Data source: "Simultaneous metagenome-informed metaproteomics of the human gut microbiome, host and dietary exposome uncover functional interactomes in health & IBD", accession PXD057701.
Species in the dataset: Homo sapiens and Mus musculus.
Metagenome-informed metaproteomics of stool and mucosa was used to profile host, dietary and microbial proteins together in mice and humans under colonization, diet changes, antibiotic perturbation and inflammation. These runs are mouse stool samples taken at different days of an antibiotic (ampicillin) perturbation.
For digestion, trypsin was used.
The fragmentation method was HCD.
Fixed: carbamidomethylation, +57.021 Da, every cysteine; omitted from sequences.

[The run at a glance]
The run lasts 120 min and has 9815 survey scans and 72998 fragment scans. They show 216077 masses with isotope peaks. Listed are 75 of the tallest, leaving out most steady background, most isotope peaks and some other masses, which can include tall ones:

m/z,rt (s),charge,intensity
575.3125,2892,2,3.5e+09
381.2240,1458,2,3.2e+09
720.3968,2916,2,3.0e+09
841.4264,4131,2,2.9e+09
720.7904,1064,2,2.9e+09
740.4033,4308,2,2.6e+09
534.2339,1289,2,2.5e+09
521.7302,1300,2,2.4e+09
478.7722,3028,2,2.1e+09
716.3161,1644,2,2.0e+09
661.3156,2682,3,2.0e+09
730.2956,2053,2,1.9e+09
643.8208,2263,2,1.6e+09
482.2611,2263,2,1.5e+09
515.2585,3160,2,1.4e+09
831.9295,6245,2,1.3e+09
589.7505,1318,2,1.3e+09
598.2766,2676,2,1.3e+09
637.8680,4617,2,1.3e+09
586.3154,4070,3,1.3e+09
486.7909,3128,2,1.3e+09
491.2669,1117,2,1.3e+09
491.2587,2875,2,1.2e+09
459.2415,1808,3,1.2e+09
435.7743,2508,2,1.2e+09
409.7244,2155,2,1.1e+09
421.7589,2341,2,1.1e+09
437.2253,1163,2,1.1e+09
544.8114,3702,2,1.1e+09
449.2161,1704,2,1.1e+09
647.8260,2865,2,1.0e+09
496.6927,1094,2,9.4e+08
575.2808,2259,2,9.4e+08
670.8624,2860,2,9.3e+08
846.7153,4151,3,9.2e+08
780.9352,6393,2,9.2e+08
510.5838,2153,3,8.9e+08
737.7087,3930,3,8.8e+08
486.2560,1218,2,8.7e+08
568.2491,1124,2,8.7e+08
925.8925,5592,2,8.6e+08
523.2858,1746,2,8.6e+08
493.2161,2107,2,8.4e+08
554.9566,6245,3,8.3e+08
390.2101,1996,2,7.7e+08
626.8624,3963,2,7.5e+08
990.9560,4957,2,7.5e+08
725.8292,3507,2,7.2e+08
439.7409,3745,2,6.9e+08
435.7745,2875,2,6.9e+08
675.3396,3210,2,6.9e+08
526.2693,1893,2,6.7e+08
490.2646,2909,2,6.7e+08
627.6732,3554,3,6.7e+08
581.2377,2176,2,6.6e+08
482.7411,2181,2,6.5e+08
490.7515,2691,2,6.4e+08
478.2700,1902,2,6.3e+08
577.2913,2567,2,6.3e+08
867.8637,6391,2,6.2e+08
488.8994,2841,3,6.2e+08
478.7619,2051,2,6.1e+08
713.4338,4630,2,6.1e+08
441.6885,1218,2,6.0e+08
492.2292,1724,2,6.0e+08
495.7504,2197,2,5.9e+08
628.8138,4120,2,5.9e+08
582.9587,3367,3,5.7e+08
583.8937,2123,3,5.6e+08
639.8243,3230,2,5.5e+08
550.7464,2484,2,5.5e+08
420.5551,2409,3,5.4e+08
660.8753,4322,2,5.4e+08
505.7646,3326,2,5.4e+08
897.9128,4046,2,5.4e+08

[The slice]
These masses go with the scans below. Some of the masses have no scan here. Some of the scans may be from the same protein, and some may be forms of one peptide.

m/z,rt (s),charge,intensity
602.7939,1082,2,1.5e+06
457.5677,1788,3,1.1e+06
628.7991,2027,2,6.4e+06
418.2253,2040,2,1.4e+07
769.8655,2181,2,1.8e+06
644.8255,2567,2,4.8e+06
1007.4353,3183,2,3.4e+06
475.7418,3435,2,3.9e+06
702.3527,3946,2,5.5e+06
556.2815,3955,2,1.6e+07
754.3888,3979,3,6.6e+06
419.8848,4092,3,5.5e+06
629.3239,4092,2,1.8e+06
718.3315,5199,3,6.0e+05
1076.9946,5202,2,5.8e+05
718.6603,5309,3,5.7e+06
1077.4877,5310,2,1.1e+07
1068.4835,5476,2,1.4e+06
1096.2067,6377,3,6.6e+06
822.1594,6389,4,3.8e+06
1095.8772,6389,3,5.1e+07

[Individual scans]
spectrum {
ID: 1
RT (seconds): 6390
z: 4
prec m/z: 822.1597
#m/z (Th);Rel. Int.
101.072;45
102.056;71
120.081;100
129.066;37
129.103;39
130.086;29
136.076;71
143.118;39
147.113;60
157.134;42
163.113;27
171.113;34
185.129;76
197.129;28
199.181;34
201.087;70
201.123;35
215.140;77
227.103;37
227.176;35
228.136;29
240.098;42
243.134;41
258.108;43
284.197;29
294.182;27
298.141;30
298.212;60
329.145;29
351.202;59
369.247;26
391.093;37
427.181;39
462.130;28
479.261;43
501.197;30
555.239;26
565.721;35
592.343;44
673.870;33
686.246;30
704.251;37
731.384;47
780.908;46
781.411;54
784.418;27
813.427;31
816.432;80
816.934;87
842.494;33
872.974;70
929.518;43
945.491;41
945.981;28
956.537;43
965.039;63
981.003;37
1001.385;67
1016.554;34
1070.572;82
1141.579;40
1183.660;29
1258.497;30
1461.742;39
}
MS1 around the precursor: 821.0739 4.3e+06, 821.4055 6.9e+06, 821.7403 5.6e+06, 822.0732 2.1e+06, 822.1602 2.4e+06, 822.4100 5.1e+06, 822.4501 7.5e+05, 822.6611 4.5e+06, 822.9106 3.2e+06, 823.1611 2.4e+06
Proposed peptide: ELACDDPEAEQVALLAVDYLNNHLLQGFK
Est. probability: 99%
Could also be: none close
From: Alpha-2-HS-glycoprotein (Ahsg, P29699, Mus musculus)
Fragment matches:
- imm(Q), 101.07
- a1, 102.06
- imm(F), 120.08
- y1-H2O, 129.10
- y1-NH3, 130.09
- imm(Y), 136.08
- int(VA-CO), 143.12
- y1, 147.11
- int(LA-CO), 157.13
- int(VA), 171.11
- int(LA), 185.13
- int(LL-CO), 199.18
- int(EA), 201.09
- a2, 215.14
- int(PE), 227.10
- int(LL), 227.18
- int(QV), 228.14
- int(EQ-H2O), 240.10
- b2, 243.13
- int(EQ), 258.11
- int(VAL), 284.20
- y2, 294.18
- int(PEA), 298.14
- int(ALL), 298.21
- int(AEQ), 329.15
- y3, 351.20
- int(ALLA), 369.25
- int(CDD), 391.09
- int(PEAE), 427.18
- int(ACDD), 462.13
- y4, 479.26
- int(PEAEQ), 555.24
- y5, 592.34
- y11^2, 673.87
- b6-H2O, 686.25
- b6, 704.25
- y12^2, 731.38
- y13^2, 780.91
- y13^2 isotope, 781.41
- y14^2, 816.43
- y14^2 isotope, 816.93
- y7, 842.49
- y15^2, 872.97
- y16^2, 929.52
- y8, 956.54
- y17^2, 965.04
- b9, 1001.39
- y9, 1070.57
- y10, 1183.66
- b11, 1258.50
- y12, 1461.74

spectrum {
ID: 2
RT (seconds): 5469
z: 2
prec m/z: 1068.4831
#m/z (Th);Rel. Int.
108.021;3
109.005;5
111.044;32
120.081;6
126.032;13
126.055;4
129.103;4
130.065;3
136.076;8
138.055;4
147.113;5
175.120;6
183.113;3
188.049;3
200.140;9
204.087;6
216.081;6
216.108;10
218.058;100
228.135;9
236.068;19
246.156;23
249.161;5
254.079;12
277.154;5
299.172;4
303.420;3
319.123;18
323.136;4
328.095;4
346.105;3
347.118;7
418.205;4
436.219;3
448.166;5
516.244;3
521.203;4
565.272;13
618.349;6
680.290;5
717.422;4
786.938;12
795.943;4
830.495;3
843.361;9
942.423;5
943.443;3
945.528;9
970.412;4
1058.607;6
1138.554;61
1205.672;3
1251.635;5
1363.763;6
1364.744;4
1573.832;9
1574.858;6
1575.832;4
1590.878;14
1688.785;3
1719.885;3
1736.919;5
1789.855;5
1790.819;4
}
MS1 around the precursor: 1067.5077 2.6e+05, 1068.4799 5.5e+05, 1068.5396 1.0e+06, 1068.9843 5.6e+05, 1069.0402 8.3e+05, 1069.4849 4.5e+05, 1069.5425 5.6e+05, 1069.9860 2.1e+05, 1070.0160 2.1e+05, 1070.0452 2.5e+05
Proposed peptide: CWTDN[Ammonia-loss]GPALPVVYDFGDAR
Est. probability: 70%
Could also be: none close
From: Intelectin-1a (Itln1, O88310, Mus musculus), if the peptide is right
Fragment matches:
- imm(F), 120.08
- imm(Y), 136.08
- y1, 175.12
- y2, 246.16
- a2, 319.12
- int(N[Ammonia-loss]GPA), 323.14
- b2, 347.12
- y4, 418.21
- b3, 448.17
- y5, 565.27
- y6, 680.29
- y7, 843.36
- y8, 942.42
- y10, 1138.55
- y11, 1251.64
- y16, 1688.79
- y17, 1789.86

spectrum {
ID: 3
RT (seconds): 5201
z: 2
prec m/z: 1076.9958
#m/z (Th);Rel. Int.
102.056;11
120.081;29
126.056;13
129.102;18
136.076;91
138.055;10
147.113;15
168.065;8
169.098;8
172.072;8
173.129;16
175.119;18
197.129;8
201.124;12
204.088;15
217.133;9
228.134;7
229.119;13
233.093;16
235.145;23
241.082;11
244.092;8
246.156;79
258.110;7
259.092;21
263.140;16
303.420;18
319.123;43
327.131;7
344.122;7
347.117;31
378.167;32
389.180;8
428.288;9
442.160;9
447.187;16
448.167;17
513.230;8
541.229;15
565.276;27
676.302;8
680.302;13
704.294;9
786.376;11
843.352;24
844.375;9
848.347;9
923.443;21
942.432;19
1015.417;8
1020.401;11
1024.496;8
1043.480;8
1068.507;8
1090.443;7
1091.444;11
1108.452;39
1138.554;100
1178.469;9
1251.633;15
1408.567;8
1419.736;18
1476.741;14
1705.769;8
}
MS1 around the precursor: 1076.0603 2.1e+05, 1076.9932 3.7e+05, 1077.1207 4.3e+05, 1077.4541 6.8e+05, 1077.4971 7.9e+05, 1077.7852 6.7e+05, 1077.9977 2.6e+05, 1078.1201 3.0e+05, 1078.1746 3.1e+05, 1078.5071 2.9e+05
Proposed peptide: CWTDNGPALPVVYDFGDAR
Est. probability: 99%
Could also be: none close
From: Intelectin-1a (Itln1, O88310, Mus musculus)
Fragment matches:
- imm(F), 120.08
- imm(Y), 136.08
- int(PA), 169.10
- int(NG), 172.07
- y1, 175.12
- int(PV), 197.13
- int(VY-CO), 235.15
- int(GDA), 244.09
- y2, 246.16
- int(VY), 263.14
- a2, 319.12
- b2, 347.12
- int(VYD), 378.17
- b3, 448.17
- y5, 565.28
- y6, 680.30
- y7, 843.35
- y8, 942.43
- b9, 1015.42
- y10, 1138.55
- y11, 1251.63
- y13, 1419.74
- y14, 1476.74

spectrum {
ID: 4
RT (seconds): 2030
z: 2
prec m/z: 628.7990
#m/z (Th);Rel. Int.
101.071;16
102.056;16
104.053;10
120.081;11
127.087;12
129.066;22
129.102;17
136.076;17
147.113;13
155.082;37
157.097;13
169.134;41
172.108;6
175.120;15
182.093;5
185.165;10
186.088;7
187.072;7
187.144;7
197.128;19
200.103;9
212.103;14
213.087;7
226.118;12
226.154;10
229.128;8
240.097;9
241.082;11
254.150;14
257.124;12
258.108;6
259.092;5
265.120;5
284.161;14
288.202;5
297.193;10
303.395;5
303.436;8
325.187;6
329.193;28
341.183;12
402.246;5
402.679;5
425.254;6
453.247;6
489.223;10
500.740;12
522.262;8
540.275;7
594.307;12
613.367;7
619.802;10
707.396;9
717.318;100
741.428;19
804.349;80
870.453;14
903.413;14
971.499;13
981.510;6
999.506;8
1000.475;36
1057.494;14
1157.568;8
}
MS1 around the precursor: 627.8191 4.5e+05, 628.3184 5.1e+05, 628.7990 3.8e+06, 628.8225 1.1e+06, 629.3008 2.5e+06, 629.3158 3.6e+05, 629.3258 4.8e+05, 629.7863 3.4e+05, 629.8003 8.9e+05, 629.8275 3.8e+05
Proposed peptide: GAAGPVSPMCPGR
Est. probability: 99%
Could also be: none close
From: Alpha-2-HS-glycoprotein (Ahsg, P29699, Mus musculus)
Fragment matches:
- a2, 101.07
- imm(M), 104.05
- int(GP-CO), 127.09
- b2, 129.07
- int(GP), 155.08
- int(PV-CO), 169.13
- a3, 172.11
- y1, 175.12
- b3-H2O, 182.09
- int(PV), 197.13
- b3, 200.10
- int(AGP), 226.12
- a4, 229.13
- int(GPV), 254.15
- b4, 257.12
- int(PVS), 284.16
- int(AGPV), 325.19
- y3, 329.19
- int(GPVS), 341.18
- y7^2, 402.68
- a6, 425.25
- b6, 453.25
- y4, 489.22
- y9^2, 500.74
- b7-H2O, 522.26
- b7, 540.28
- y6, 717.32
- y7, 804.35
- y8, 903.41
- y9, 1000.48
- y10, 1057.49

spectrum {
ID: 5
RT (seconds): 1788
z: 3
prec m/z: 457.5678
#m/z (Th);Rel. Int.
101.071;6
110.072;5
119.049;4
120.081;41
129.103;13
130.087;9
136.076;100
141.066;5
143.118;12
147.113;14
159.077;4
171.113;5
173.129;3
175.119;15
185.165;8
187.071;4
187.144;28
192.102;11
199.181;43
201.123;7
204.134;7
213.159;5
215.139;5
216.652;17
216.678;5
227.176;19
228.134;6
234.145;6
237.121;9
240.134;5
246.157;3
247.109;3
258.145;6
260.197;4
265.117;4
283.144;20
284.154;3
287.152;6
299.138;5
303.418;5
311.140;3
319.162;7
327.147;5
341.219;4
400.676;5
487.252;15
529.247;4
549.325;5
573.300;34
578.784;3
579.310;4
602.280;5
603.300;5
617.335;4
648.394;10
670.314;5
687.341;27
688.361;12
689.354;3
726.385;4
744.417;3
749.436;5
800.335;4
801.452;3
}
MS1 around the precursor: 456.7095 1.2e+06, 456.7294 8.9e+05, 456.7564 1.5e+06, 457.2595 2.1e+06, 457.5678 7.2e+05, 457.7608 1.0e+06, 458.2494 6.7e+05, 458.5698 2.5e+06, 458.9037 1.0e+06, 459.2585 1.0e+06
Proposed peptide: TLVASVHENNMR
Est. probability: 25%
Could also be: none close
From: Intelectin-1a (Itln1, O88310, Mus musculus), if the peptide is right
Fragment matches:
- imm(H), 110.07
- y1, 175.12
- a2, 187.14
- b2, 215.14
- y6^2, 400.68
- y9^2, 529.25
- y10^2, 578.78
- y6, 800.34

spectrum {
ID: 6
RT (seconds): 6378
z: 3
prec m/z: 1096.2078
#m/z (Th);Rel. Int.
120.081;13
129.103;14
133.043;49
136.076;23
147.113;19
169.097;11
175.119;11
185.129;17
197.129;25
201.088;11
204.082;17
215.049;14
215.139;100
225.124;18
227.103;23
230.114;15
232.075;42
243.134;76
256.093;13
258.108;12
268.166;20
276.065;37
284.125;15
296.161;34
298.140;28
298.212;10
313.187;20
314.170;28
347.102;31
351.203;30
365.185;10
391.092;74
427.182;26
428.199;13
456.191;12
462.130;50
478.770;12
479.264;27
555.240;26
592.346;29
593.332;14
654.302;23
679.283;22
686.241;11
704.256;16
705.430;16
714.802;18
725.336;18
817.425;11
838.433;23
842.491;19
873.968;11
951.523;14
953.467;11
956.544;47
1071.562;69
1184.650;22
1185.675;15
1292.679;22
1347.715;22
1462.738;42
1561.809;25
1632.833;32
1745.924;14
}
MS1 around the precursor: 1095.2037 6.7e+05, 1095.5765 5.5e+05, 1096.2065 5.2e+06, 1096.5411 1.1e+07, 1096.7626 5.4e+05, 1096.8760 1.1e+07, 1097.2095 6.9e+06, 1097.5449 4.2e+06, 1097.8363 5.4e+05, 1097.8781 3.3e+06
Against scan 1, this peptide measures about 0.99 Da heavier. Shared peaks include scan 1's b2, b6, y1, y3, y4, y5, y7 and y8. Moved by the same mass: scan 1's y9 to 1071.56, y10 to 1184.65, y12 to 1462.74.
Proposed peptide: ELACDDPEAEQVALLAVDYLN[Deamidated]NHLLQGFK
Est. probability: 95%
Could also be: ELACDDPEAEQVALLAVDYLNN[Deamidated]HLLQGFK - 5%
Positional isomers that this scan does not fully resolve.
From: Alpha-2-HS-glycoprotein (Ahsg, P29699, Mus musculus)
Fragment matches, assuming the first:
- imm(F), 120.08
- y1-H2O, 129.10
- imm(C(cam)), 133.04
- imm(Y), 136.08
- y1, 147.11
- int(LA), 185.13
- int(EA), 201.09
- int(AC-CO), 204.08
- a2, 215.14
- b2-H2O, 225.12
- int(PE), 227.10
- int(EQ-CO), 230.11
- int(AC), 232.08
- b2, 243.13
- int(EQ), 258.11
- int(CD), 276.07
- b3-H2O, 296.16
- int(PEA), 298.14
- int(ALL), 298.21
- b3, 314.17
- int(ACD), 347.10
- y3, 351.20
- int(CDD), 391.09
- int(PEAE), 427.18
- b4-H2O, 456.19
- int(ACDD), 462.13
- y8^2, 478.77
- y4, 479.26
- int(PEAEQ), 555.24
- y5, 592.35
- b6-H2O, 686.24
- b6, 704.26
- y6, 705.43
- y7, 842.49
- y8, 956.54
- y9, 1071.56
- y10, 1184.65
- y11, 1347.72
- y12, 1462.74
- y13, 1561.81
- y14, 1632.83
- y15, 1745.92

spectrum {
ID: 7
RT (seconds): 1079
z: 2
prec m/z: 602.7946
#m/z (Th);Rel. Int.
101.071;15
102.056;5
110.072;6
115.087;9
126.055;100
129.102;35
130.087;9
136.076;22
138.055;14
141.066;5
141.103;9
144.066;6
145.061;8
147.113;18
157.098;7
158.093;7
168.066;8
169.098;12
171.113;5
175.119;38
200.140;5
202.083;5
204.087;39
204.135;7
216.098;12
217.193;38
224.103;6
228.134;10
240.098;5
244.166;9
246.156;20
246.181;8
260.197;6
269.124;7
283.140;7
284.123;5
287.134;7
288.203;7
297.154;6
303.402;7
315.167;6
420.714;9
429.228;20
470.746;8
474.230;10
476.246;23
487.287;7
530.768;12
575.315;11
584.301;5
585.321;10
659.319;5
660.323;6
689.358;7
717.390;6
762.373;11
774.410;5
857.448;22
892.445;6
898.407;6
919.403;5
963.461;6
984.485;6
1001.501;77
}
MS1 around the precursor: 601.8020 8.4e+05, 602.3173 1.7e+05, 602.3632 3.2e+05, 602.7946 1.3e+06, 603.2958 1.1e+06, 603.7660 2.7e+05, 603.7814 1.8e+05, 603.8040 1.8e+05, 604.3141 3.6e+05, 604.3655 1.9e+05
Proposed peptide: GSPAN[HexNAc]VTEAR
Est. probability: 75%
Could also be: GS[HexNAc]PANVTEAR - 5%
Positional isomers that this scan does not fully resolve.
From: Phospholipid phosphatase 2 (Plpp2, Q9DAX2, Mus musculus)
Fragment matches, assuming the first:
- imm(E), 102.06
- b2, 145.06
- y1-NH3, 158.09
- y1, 175.12
- b3-H2O, 224.10
- y2, 246.16
- y4, 476.25
- y8^2, 530.77
- y5, 575.32
- y6, 892.45

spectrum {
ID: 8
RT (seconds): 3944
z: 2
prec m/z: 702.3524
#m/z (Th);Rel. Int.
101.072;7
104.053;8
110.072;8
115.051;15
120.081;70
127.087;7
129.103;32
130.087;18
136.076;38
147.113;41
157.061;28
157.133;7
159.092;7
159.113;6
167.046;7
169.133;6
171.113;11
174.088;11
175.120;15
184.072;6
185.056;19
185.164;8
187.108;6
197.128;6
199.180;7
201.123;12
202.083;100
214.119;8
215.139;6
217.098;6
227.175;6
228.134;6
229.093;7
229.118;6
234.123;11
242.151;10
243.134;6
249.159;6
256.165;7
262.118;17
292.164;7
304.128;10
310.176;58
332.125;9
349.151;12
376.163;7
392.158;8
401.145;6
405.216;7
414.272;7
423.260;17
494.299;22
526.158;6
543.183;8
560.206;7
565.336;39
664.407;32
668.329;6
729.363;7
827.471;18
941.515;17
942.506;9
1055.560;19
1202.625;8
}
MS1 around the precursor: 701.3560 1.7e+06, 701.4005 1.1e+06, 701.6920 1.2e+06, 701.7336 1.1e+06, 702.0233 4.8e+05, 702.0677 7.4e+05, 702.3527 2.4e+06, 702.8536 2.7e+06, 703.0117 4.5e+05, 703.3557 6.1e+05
Proposed peptide: SNFNNYVAAIYK
Est. probability: 99%
Could also be: none close
From: Phospholipid phosphatase 2 (Plpp2, Q9DAX2, Mus musculus)
Fragment matches:
- imm(F), 120.08
- y1-H2O, 129.10
- y1-NH3, 130.09
- imm(Y), 136.08
- y1, 147.11
- int(VA), 171.11
- a2, 174.09
- b2-H2O, 184.07
- b2-NH3, 185.06
- b2, 202.08
- int(NN), 229.09
- int(NF-CO), 234.12
- int(VAA), 242.15
- int(AAI), 256.17
- int(NF), 262.12
- y2-H2O, 292.16
- y2, 310.18
- b3-NH3, 332.13
- b3, 349.15
- int(NFN), 376.16
- int(NNY), 392.16
- int(YVAA), 405.22
- y3, 423.26
- y4, 494.30
- b5-NH3, 560.21
- y5, 565.34
- y6, 664.41
- y7, 827.47
- y8, 941.52
- y9, 1055.56
- y10, 1202.63

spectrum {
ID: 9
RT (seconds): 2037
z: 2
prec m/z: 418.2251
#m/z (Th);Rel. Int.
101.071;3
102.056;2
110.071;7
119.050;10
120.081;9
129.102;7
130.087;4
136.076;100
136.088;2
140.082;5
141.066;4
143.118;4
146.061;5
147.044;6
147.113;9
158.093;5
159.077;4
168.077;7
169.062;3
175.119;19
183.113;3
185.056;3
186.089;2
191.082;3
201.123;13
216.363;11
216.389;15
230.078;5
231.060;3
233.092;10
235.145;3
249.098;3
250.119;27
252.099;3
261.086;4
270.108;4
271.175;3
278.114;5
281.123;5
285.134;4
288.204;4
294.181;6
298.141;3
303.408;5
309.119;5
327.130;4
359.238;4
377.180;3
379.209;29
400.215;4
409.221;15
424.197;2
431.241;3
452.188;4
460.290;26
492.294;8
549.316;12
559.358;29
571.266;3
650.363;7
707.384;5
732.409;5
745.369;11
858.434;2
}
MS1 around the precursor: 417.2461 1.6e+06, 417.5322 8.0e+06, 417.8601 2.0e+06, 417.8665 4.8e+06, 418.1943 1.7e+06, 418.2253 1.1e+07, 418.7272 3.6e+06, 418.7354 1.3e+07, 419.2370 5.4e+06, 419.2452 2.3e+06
Proposed peptide: QGTGLGFR
Est. probability: 99%
Could also be: none close
From: Alpha-2-HS-glycoprotein (Ahsg, P29699, Mus musculus)
Fragment matches:
- a1, 101.07
- imm(F), 120.08
- a2, 158.09
- b2-H2O, 168.08
- b2-NH3, 169.06
- y1, 175.12
- b2, 186.09
- b3-NH3, 270.11
- b4-NH3, 327.13
- y3, 379.21
- parent-H2O^2, 409.22
- y4, 492.29
- y5, 549.32
- y6, 650.36
- y7, 707.38

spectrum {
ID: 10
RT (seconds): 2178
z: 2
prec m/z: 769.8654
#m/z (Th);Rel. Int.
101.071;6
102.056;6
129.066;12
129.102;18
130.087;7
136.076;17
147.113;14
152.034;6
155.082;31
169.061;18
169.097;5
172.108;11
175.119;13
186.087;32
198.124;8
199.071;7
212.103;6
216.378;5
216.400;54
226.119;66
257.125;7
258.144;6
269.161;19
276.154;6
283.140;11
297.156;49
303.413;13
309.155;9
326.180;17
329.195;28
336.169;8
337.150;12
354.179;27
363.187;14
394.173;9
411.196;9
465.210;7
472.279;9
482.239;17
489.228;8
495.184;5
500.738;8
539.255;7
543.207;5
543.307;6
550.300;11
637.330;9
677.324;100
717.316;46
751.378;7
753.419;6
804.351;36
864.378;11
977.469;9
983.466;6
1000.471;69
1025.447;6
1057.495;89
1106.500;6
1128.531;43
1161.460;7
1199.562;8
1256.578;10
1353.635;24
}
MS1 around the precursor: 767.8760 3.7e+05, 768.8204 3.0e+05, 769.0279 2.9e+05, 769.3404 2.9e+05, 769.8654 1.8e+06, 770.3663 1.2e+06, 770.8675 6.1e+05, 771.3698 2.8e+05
Against scan 4, this peptide measures about 282.13 Da heavier. Recurring here: scan 4's y1, y3, y4, y6, y7, y9, y9^2 and y10. Shifted by that mass: scan 4's b2 to 411.20 (b5 here), b3 to 482.24 (b6 here), b4 to 539.26 (b7 here).
Proposed peptide: GQPGAAGPVSPMCPGR
Est. probability: 99%
Could also be: none close
From: Alpha-2-HS-glycoprotein (Ahsg, P29699, Mus musculus)
Fragment matches:
- imm(Q), 101.07
- int(GA), 129.07
- int(PG), 155.08
- b2-NH3, 169.06
- y1, 175.12
- b2, 186.09
- int(QP-CO), 198.12
- int(QP), 226.12
- int(GAAG), 257.13
- b3, 283.14
- int(PGAA), 297.16
- y3, 329.20
- int(QPGA), 354.18
- b5-NH3, 394.17
- b5, 411.20
- b6-NH3, 465.21
- b6, 482.24
- y4, 489.23
- y9^2, 500.74
- b7, 539.26
- int(PMCPG), 543.21
- y14^2, 677.32
- y6, 717.32
- y7, 804.35
- y9, 1000.47
- y10, 1057.50
- y11, 1128.53
- y12, 1199.56
- y13, 1256.58
- y14, 1353.64

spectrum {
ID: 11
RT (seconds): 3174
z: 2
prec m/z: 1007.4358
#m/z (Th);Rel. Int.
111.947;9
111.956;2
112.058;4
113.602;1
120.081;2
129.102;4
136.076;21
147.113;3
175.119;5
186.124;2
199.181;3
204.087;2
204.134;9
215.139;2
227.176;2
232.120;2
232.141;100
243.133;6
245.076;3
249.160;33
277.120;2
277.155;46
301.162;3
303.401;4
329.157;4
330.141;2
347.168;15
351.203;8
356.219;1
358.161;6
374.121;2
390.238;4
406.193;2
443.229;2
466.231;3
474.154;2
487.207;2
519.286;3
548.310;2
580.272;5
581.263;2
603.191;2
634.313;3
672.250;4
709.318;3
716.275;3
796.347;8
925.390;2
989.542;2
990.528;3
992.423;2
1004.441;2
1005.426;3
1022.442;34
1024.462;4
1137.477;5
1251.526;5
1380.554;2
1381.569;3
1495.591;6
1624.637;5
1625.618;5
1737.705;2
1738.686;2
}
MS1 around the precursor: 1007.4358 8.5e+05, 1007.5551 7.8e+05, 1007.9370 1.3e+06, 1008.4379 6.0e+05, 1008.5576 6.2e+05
Proposed peptide: no reliable match

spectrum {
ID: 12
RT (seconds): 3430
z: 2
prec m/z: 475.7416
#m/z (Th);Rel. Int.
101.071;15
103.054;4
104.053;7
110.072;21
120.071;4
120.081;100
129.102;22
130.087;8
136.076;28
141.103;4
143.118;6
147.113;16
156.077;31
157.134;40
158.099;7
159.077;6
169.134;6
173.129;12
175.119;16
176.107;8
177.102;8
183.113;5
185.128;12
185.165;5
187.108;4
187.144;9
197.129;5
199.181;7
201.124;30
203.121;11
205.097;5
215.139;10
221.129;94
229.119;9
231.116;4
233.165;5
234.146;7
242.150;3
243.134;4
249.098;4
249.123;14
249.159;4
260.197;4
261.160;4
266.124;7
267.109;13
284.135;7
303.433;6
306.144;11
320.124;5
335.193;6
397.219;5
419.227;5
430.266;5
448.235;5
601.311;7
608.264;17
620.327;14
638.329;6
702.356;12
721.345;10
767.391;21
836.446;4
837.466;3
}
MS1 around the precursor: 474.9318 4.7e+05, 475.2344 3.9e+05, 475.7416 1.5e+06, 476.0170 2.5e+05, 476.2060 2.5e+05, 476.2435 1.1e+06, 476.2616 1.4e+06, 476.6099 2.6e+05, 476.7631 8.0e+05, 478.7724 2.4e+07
Proposed peptide: TFTGFLQH
Est. probability: 75%
Could also be: none close
From: Intelectin-1a (Itln1, O88310, Mus musculus), if the peptide is right
Fragment matches:
- imm(Q), 101.07
- imm(H), 110.07
- imm(F), 120.08
- y1, 156.08
- a2, 221.13
- b2-H2O, 231.12
- b2, 249.12
- y2-H2O, 266.12
- y2-NH3, 267.11
- y2, 284.14
- int(FTG), 306.14
- y3, 397.22
- int(TGFL), 419.23
- y5, 601.31
- y6, 702.36

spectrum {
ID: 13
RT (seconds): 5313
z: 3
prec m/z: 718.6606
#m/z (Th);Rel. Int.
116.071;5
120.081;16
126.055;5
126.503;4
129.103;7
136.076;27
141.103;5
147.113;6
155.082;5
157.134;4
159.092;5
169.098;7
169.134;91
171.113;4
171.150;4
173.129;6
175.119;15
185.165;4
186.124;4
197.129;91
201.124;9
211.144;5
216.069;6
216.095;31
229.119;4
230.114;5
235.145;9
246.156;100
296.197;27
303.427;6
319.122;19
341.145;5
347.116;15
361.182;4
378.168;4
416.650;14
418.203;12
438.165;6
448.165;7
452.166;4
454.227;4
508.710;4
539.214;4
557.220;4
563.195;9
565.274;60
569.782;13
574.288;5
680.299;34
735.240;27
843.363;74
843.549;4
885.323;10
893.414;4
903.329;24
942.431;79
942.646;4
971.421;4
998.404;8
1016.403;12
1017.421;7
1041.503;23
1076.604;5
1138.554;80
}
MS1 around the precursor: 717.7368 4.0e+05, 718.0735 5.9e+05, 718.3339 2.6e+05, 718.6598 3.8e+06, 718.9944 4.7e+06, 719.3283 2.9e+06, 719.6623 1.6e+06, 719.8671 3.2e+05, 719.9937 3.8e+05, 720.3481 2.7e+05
Against scan 3, this peptide measures about 0.98 Da heavier. The peaks in common include scan 3's b3, y1, y2, y5, y6, y7, y8 and y10.
Proposed peptide: CWTDN[Deamidated]GPALPVVYDFGDAR
Est. probability: 95%
Could also be: none close
From: Intelectin-1a (Itln1, O88310, Mus musculus)
Fragment matches:
- imm(F), 120.08
- imm(Y), 136.08
- int(PA-CO), 141.10
- int(GP), 155.08
- imm(W), 159.09
- int(PA), 169.10
- int(PV-CO), 169.13
- y1, 175.12
- int(PV), 197.13
- int(LP), 211.14
- y2, 246.16
- int(PVV), 296.20
- a2, 319.12
- int(N[Deamidated]GPA), 341.15
- b2, 347.12
- y3, 361.18
- int(VYD), 378.17
- y4, 418.20
- b3, 448.17
- b4, 563.20
- y5, 565.27
- y10^2, 569.78
- int(PVVYD), 574.29
- y6, 680.30
- b6, 735.24
- y7, 843.36
- b8-H2O, 885.32
- b8, 903.33
- y8, 942.43
- b9-H2O, 998.40
- y9, 1041.50
- y10, 1138.55

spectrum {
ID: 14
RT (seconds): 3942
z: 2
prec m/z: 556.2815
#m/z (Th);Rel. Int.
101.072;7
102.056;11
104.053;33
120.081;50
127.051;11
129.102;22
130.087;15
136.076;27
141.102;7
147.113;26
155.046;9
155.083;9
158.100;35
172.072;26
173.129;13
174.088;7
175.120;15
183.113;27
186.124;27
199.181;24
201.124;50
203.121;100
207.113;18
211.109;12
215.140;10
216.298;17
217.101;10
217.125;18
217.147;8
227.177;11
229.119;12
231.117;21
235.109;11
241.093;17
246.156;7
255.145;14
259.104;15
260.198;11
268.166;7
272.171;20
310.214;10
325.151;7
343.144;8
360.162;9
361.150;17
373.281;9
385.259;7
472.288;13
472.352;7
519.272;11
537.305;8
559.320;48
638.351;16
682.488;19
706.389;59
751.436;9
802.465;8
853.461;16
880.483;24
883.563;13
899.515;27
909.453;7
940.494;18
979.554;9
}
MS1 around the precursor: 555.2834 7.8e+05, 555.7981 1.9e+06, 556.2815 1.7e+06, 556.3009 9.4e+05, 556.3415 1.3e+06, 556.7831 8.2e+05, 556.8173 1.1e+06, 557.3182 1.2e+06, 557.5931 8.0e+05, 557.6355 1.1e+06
Proposed peptide: GNSFFSSLPR
Est. probability: 99%
Could also be: none close
From: Intelectin-1a (Itln1, O88310, Mus musculus) (or a close relative)
Fragment matches:
- imm(F), 120.08
- b2-NH3, 155.05
- b2, 172.07
- y1, 175.12
- b3-H2O, 241.09
- y2-NH3, 255.15
- b3, 259.10
- y2, 272.17
- y3, 385.26
- y4, 472.29
- y5, 559.32
- y6, 706.39
- y7, 853.46
- y8, 940.49

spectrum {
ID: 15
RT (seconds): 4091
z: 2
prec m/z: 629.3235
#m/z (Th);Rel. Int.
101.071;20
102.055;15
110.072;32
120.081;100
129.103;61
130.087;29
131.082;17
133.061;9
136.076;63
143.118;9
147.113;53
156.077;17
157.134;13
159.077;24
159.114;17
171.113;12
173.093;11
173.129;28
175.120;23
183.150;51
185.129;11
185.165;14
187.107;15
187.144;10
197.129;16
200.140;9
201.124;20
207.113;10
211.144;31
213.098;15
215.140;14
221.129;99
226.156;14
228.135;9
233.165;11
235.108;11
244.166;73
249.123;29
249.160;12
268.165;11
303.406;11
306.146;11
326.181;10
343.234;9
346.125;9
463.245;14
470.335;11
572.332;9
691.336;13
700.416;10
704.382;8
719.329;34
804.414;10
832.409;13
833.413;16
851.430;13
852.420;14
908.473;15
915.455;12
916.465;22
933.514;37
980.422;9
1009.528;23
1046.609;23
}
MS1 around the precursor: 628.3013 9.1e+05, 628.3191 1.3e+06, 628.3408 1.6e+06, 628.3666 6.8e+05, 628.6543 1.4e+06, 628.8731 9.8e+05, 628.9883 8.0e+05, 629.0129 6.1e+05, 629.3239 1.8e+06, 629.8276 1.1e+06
Proposed peptide: TFTGFLQHLGH
Est. probability: 90%
Could also be: none close
From: Intelectin-1a (Itln1, O88310, Mus musculus)
Fragment matches:
- imm(Q), 101.07
- imm(H), 110.07
- imm(F), 120.08
- y1, 156.08
- y2, 213.10
- a2, 221.13
- b2, 249.12
- int(FTG), 306.15
- y3, 326.18
- y4, 463.25
- y6, 704.38
- y8, 908.47
- y9, 1009.53

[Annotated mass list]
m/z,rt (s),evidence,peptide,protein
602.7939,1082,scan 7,GSPAN[HexNAc]VTEAR (site uncertain),Plpp2
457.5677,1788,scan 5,TLVASVHENNMR (only a guess),"Itln1, if the peptide is right"
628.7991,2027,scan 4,GAAGPVSPMCPGR,Ahsg
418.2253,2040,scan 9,QGTGLGFR,Ahsg
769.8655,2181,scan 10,GQPGAAGPVSPMCPGR,Ahsg
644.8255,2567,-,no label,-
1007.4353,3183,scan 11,no label,-
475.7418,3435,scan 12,TFTGFLQH (uncertain),"Itln1, if the peptide is right"
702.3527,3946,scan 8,SNFNNYVAAIYK,Plpp2
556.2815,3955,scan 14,GNSFFSSLPR,Itln1 (or a close relative)
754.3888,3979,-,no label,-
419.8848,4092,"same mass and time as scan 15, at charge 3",TFTGFLQHLGH,Itln1
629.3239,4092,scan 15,TFTGFLQHLGH,Itln1
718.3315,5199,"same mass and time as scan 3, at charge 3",CWTDNGPALPVVYDFGDAR,Itln1
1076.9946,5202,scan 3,CWTDNGPALPVVYDFGDAR,Itln1
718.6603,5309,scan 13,CWTDN[Deamidated]GPALPVVYDFGDAR,Itln1
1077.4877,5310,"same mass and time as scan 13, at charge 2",CWTDN[Deamidated]GPALPVVYDFGDAR,Itln1
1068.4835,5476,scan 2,CWTDN[Ammonia-loss]GPALPVVYDFGDAR (uncertain),"Itln1, if the peptide is right"
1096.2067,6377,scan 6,ELACDDPEAEQVALLAVDYLN[Deamidated]NHLLQGFK (site uncertain),Ahsg
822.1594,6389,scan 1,ELACDDPEAEQVALLAVDYLNNHLLQGFK,Ahsg
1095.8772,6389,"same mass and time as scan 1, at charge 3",ELACDDPEAEQVALLAVDYLNNHLLQGFK,Ahsg

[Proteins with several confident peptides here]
- Scans 1, 4, 6, 9 and 10: 4 peptides of Alpha-2-HS-glycoprotein (Ahsg, P29699, Mus musculus). These scans cover residues 21-57 and 324-339 of its 345 residues.
- Scans 3, 13, 14 and 15: 3 peptides of Intelectin-1a (Itln1, O88310, Mus musculus). These scans cover residues 30-39, 171-181 and 199-217 of its 313 residues. 1 of the peptides could also come from a close relative. Scans 2, 5 and 12 may belong here too.
- Scans 7 and 8: 2 peptides of Phospholipid phosphatase 2 (Plpp2, Q9DAX2, Mus musculus). These scans cover residues 86-97 and 151-160 of its 276 residues.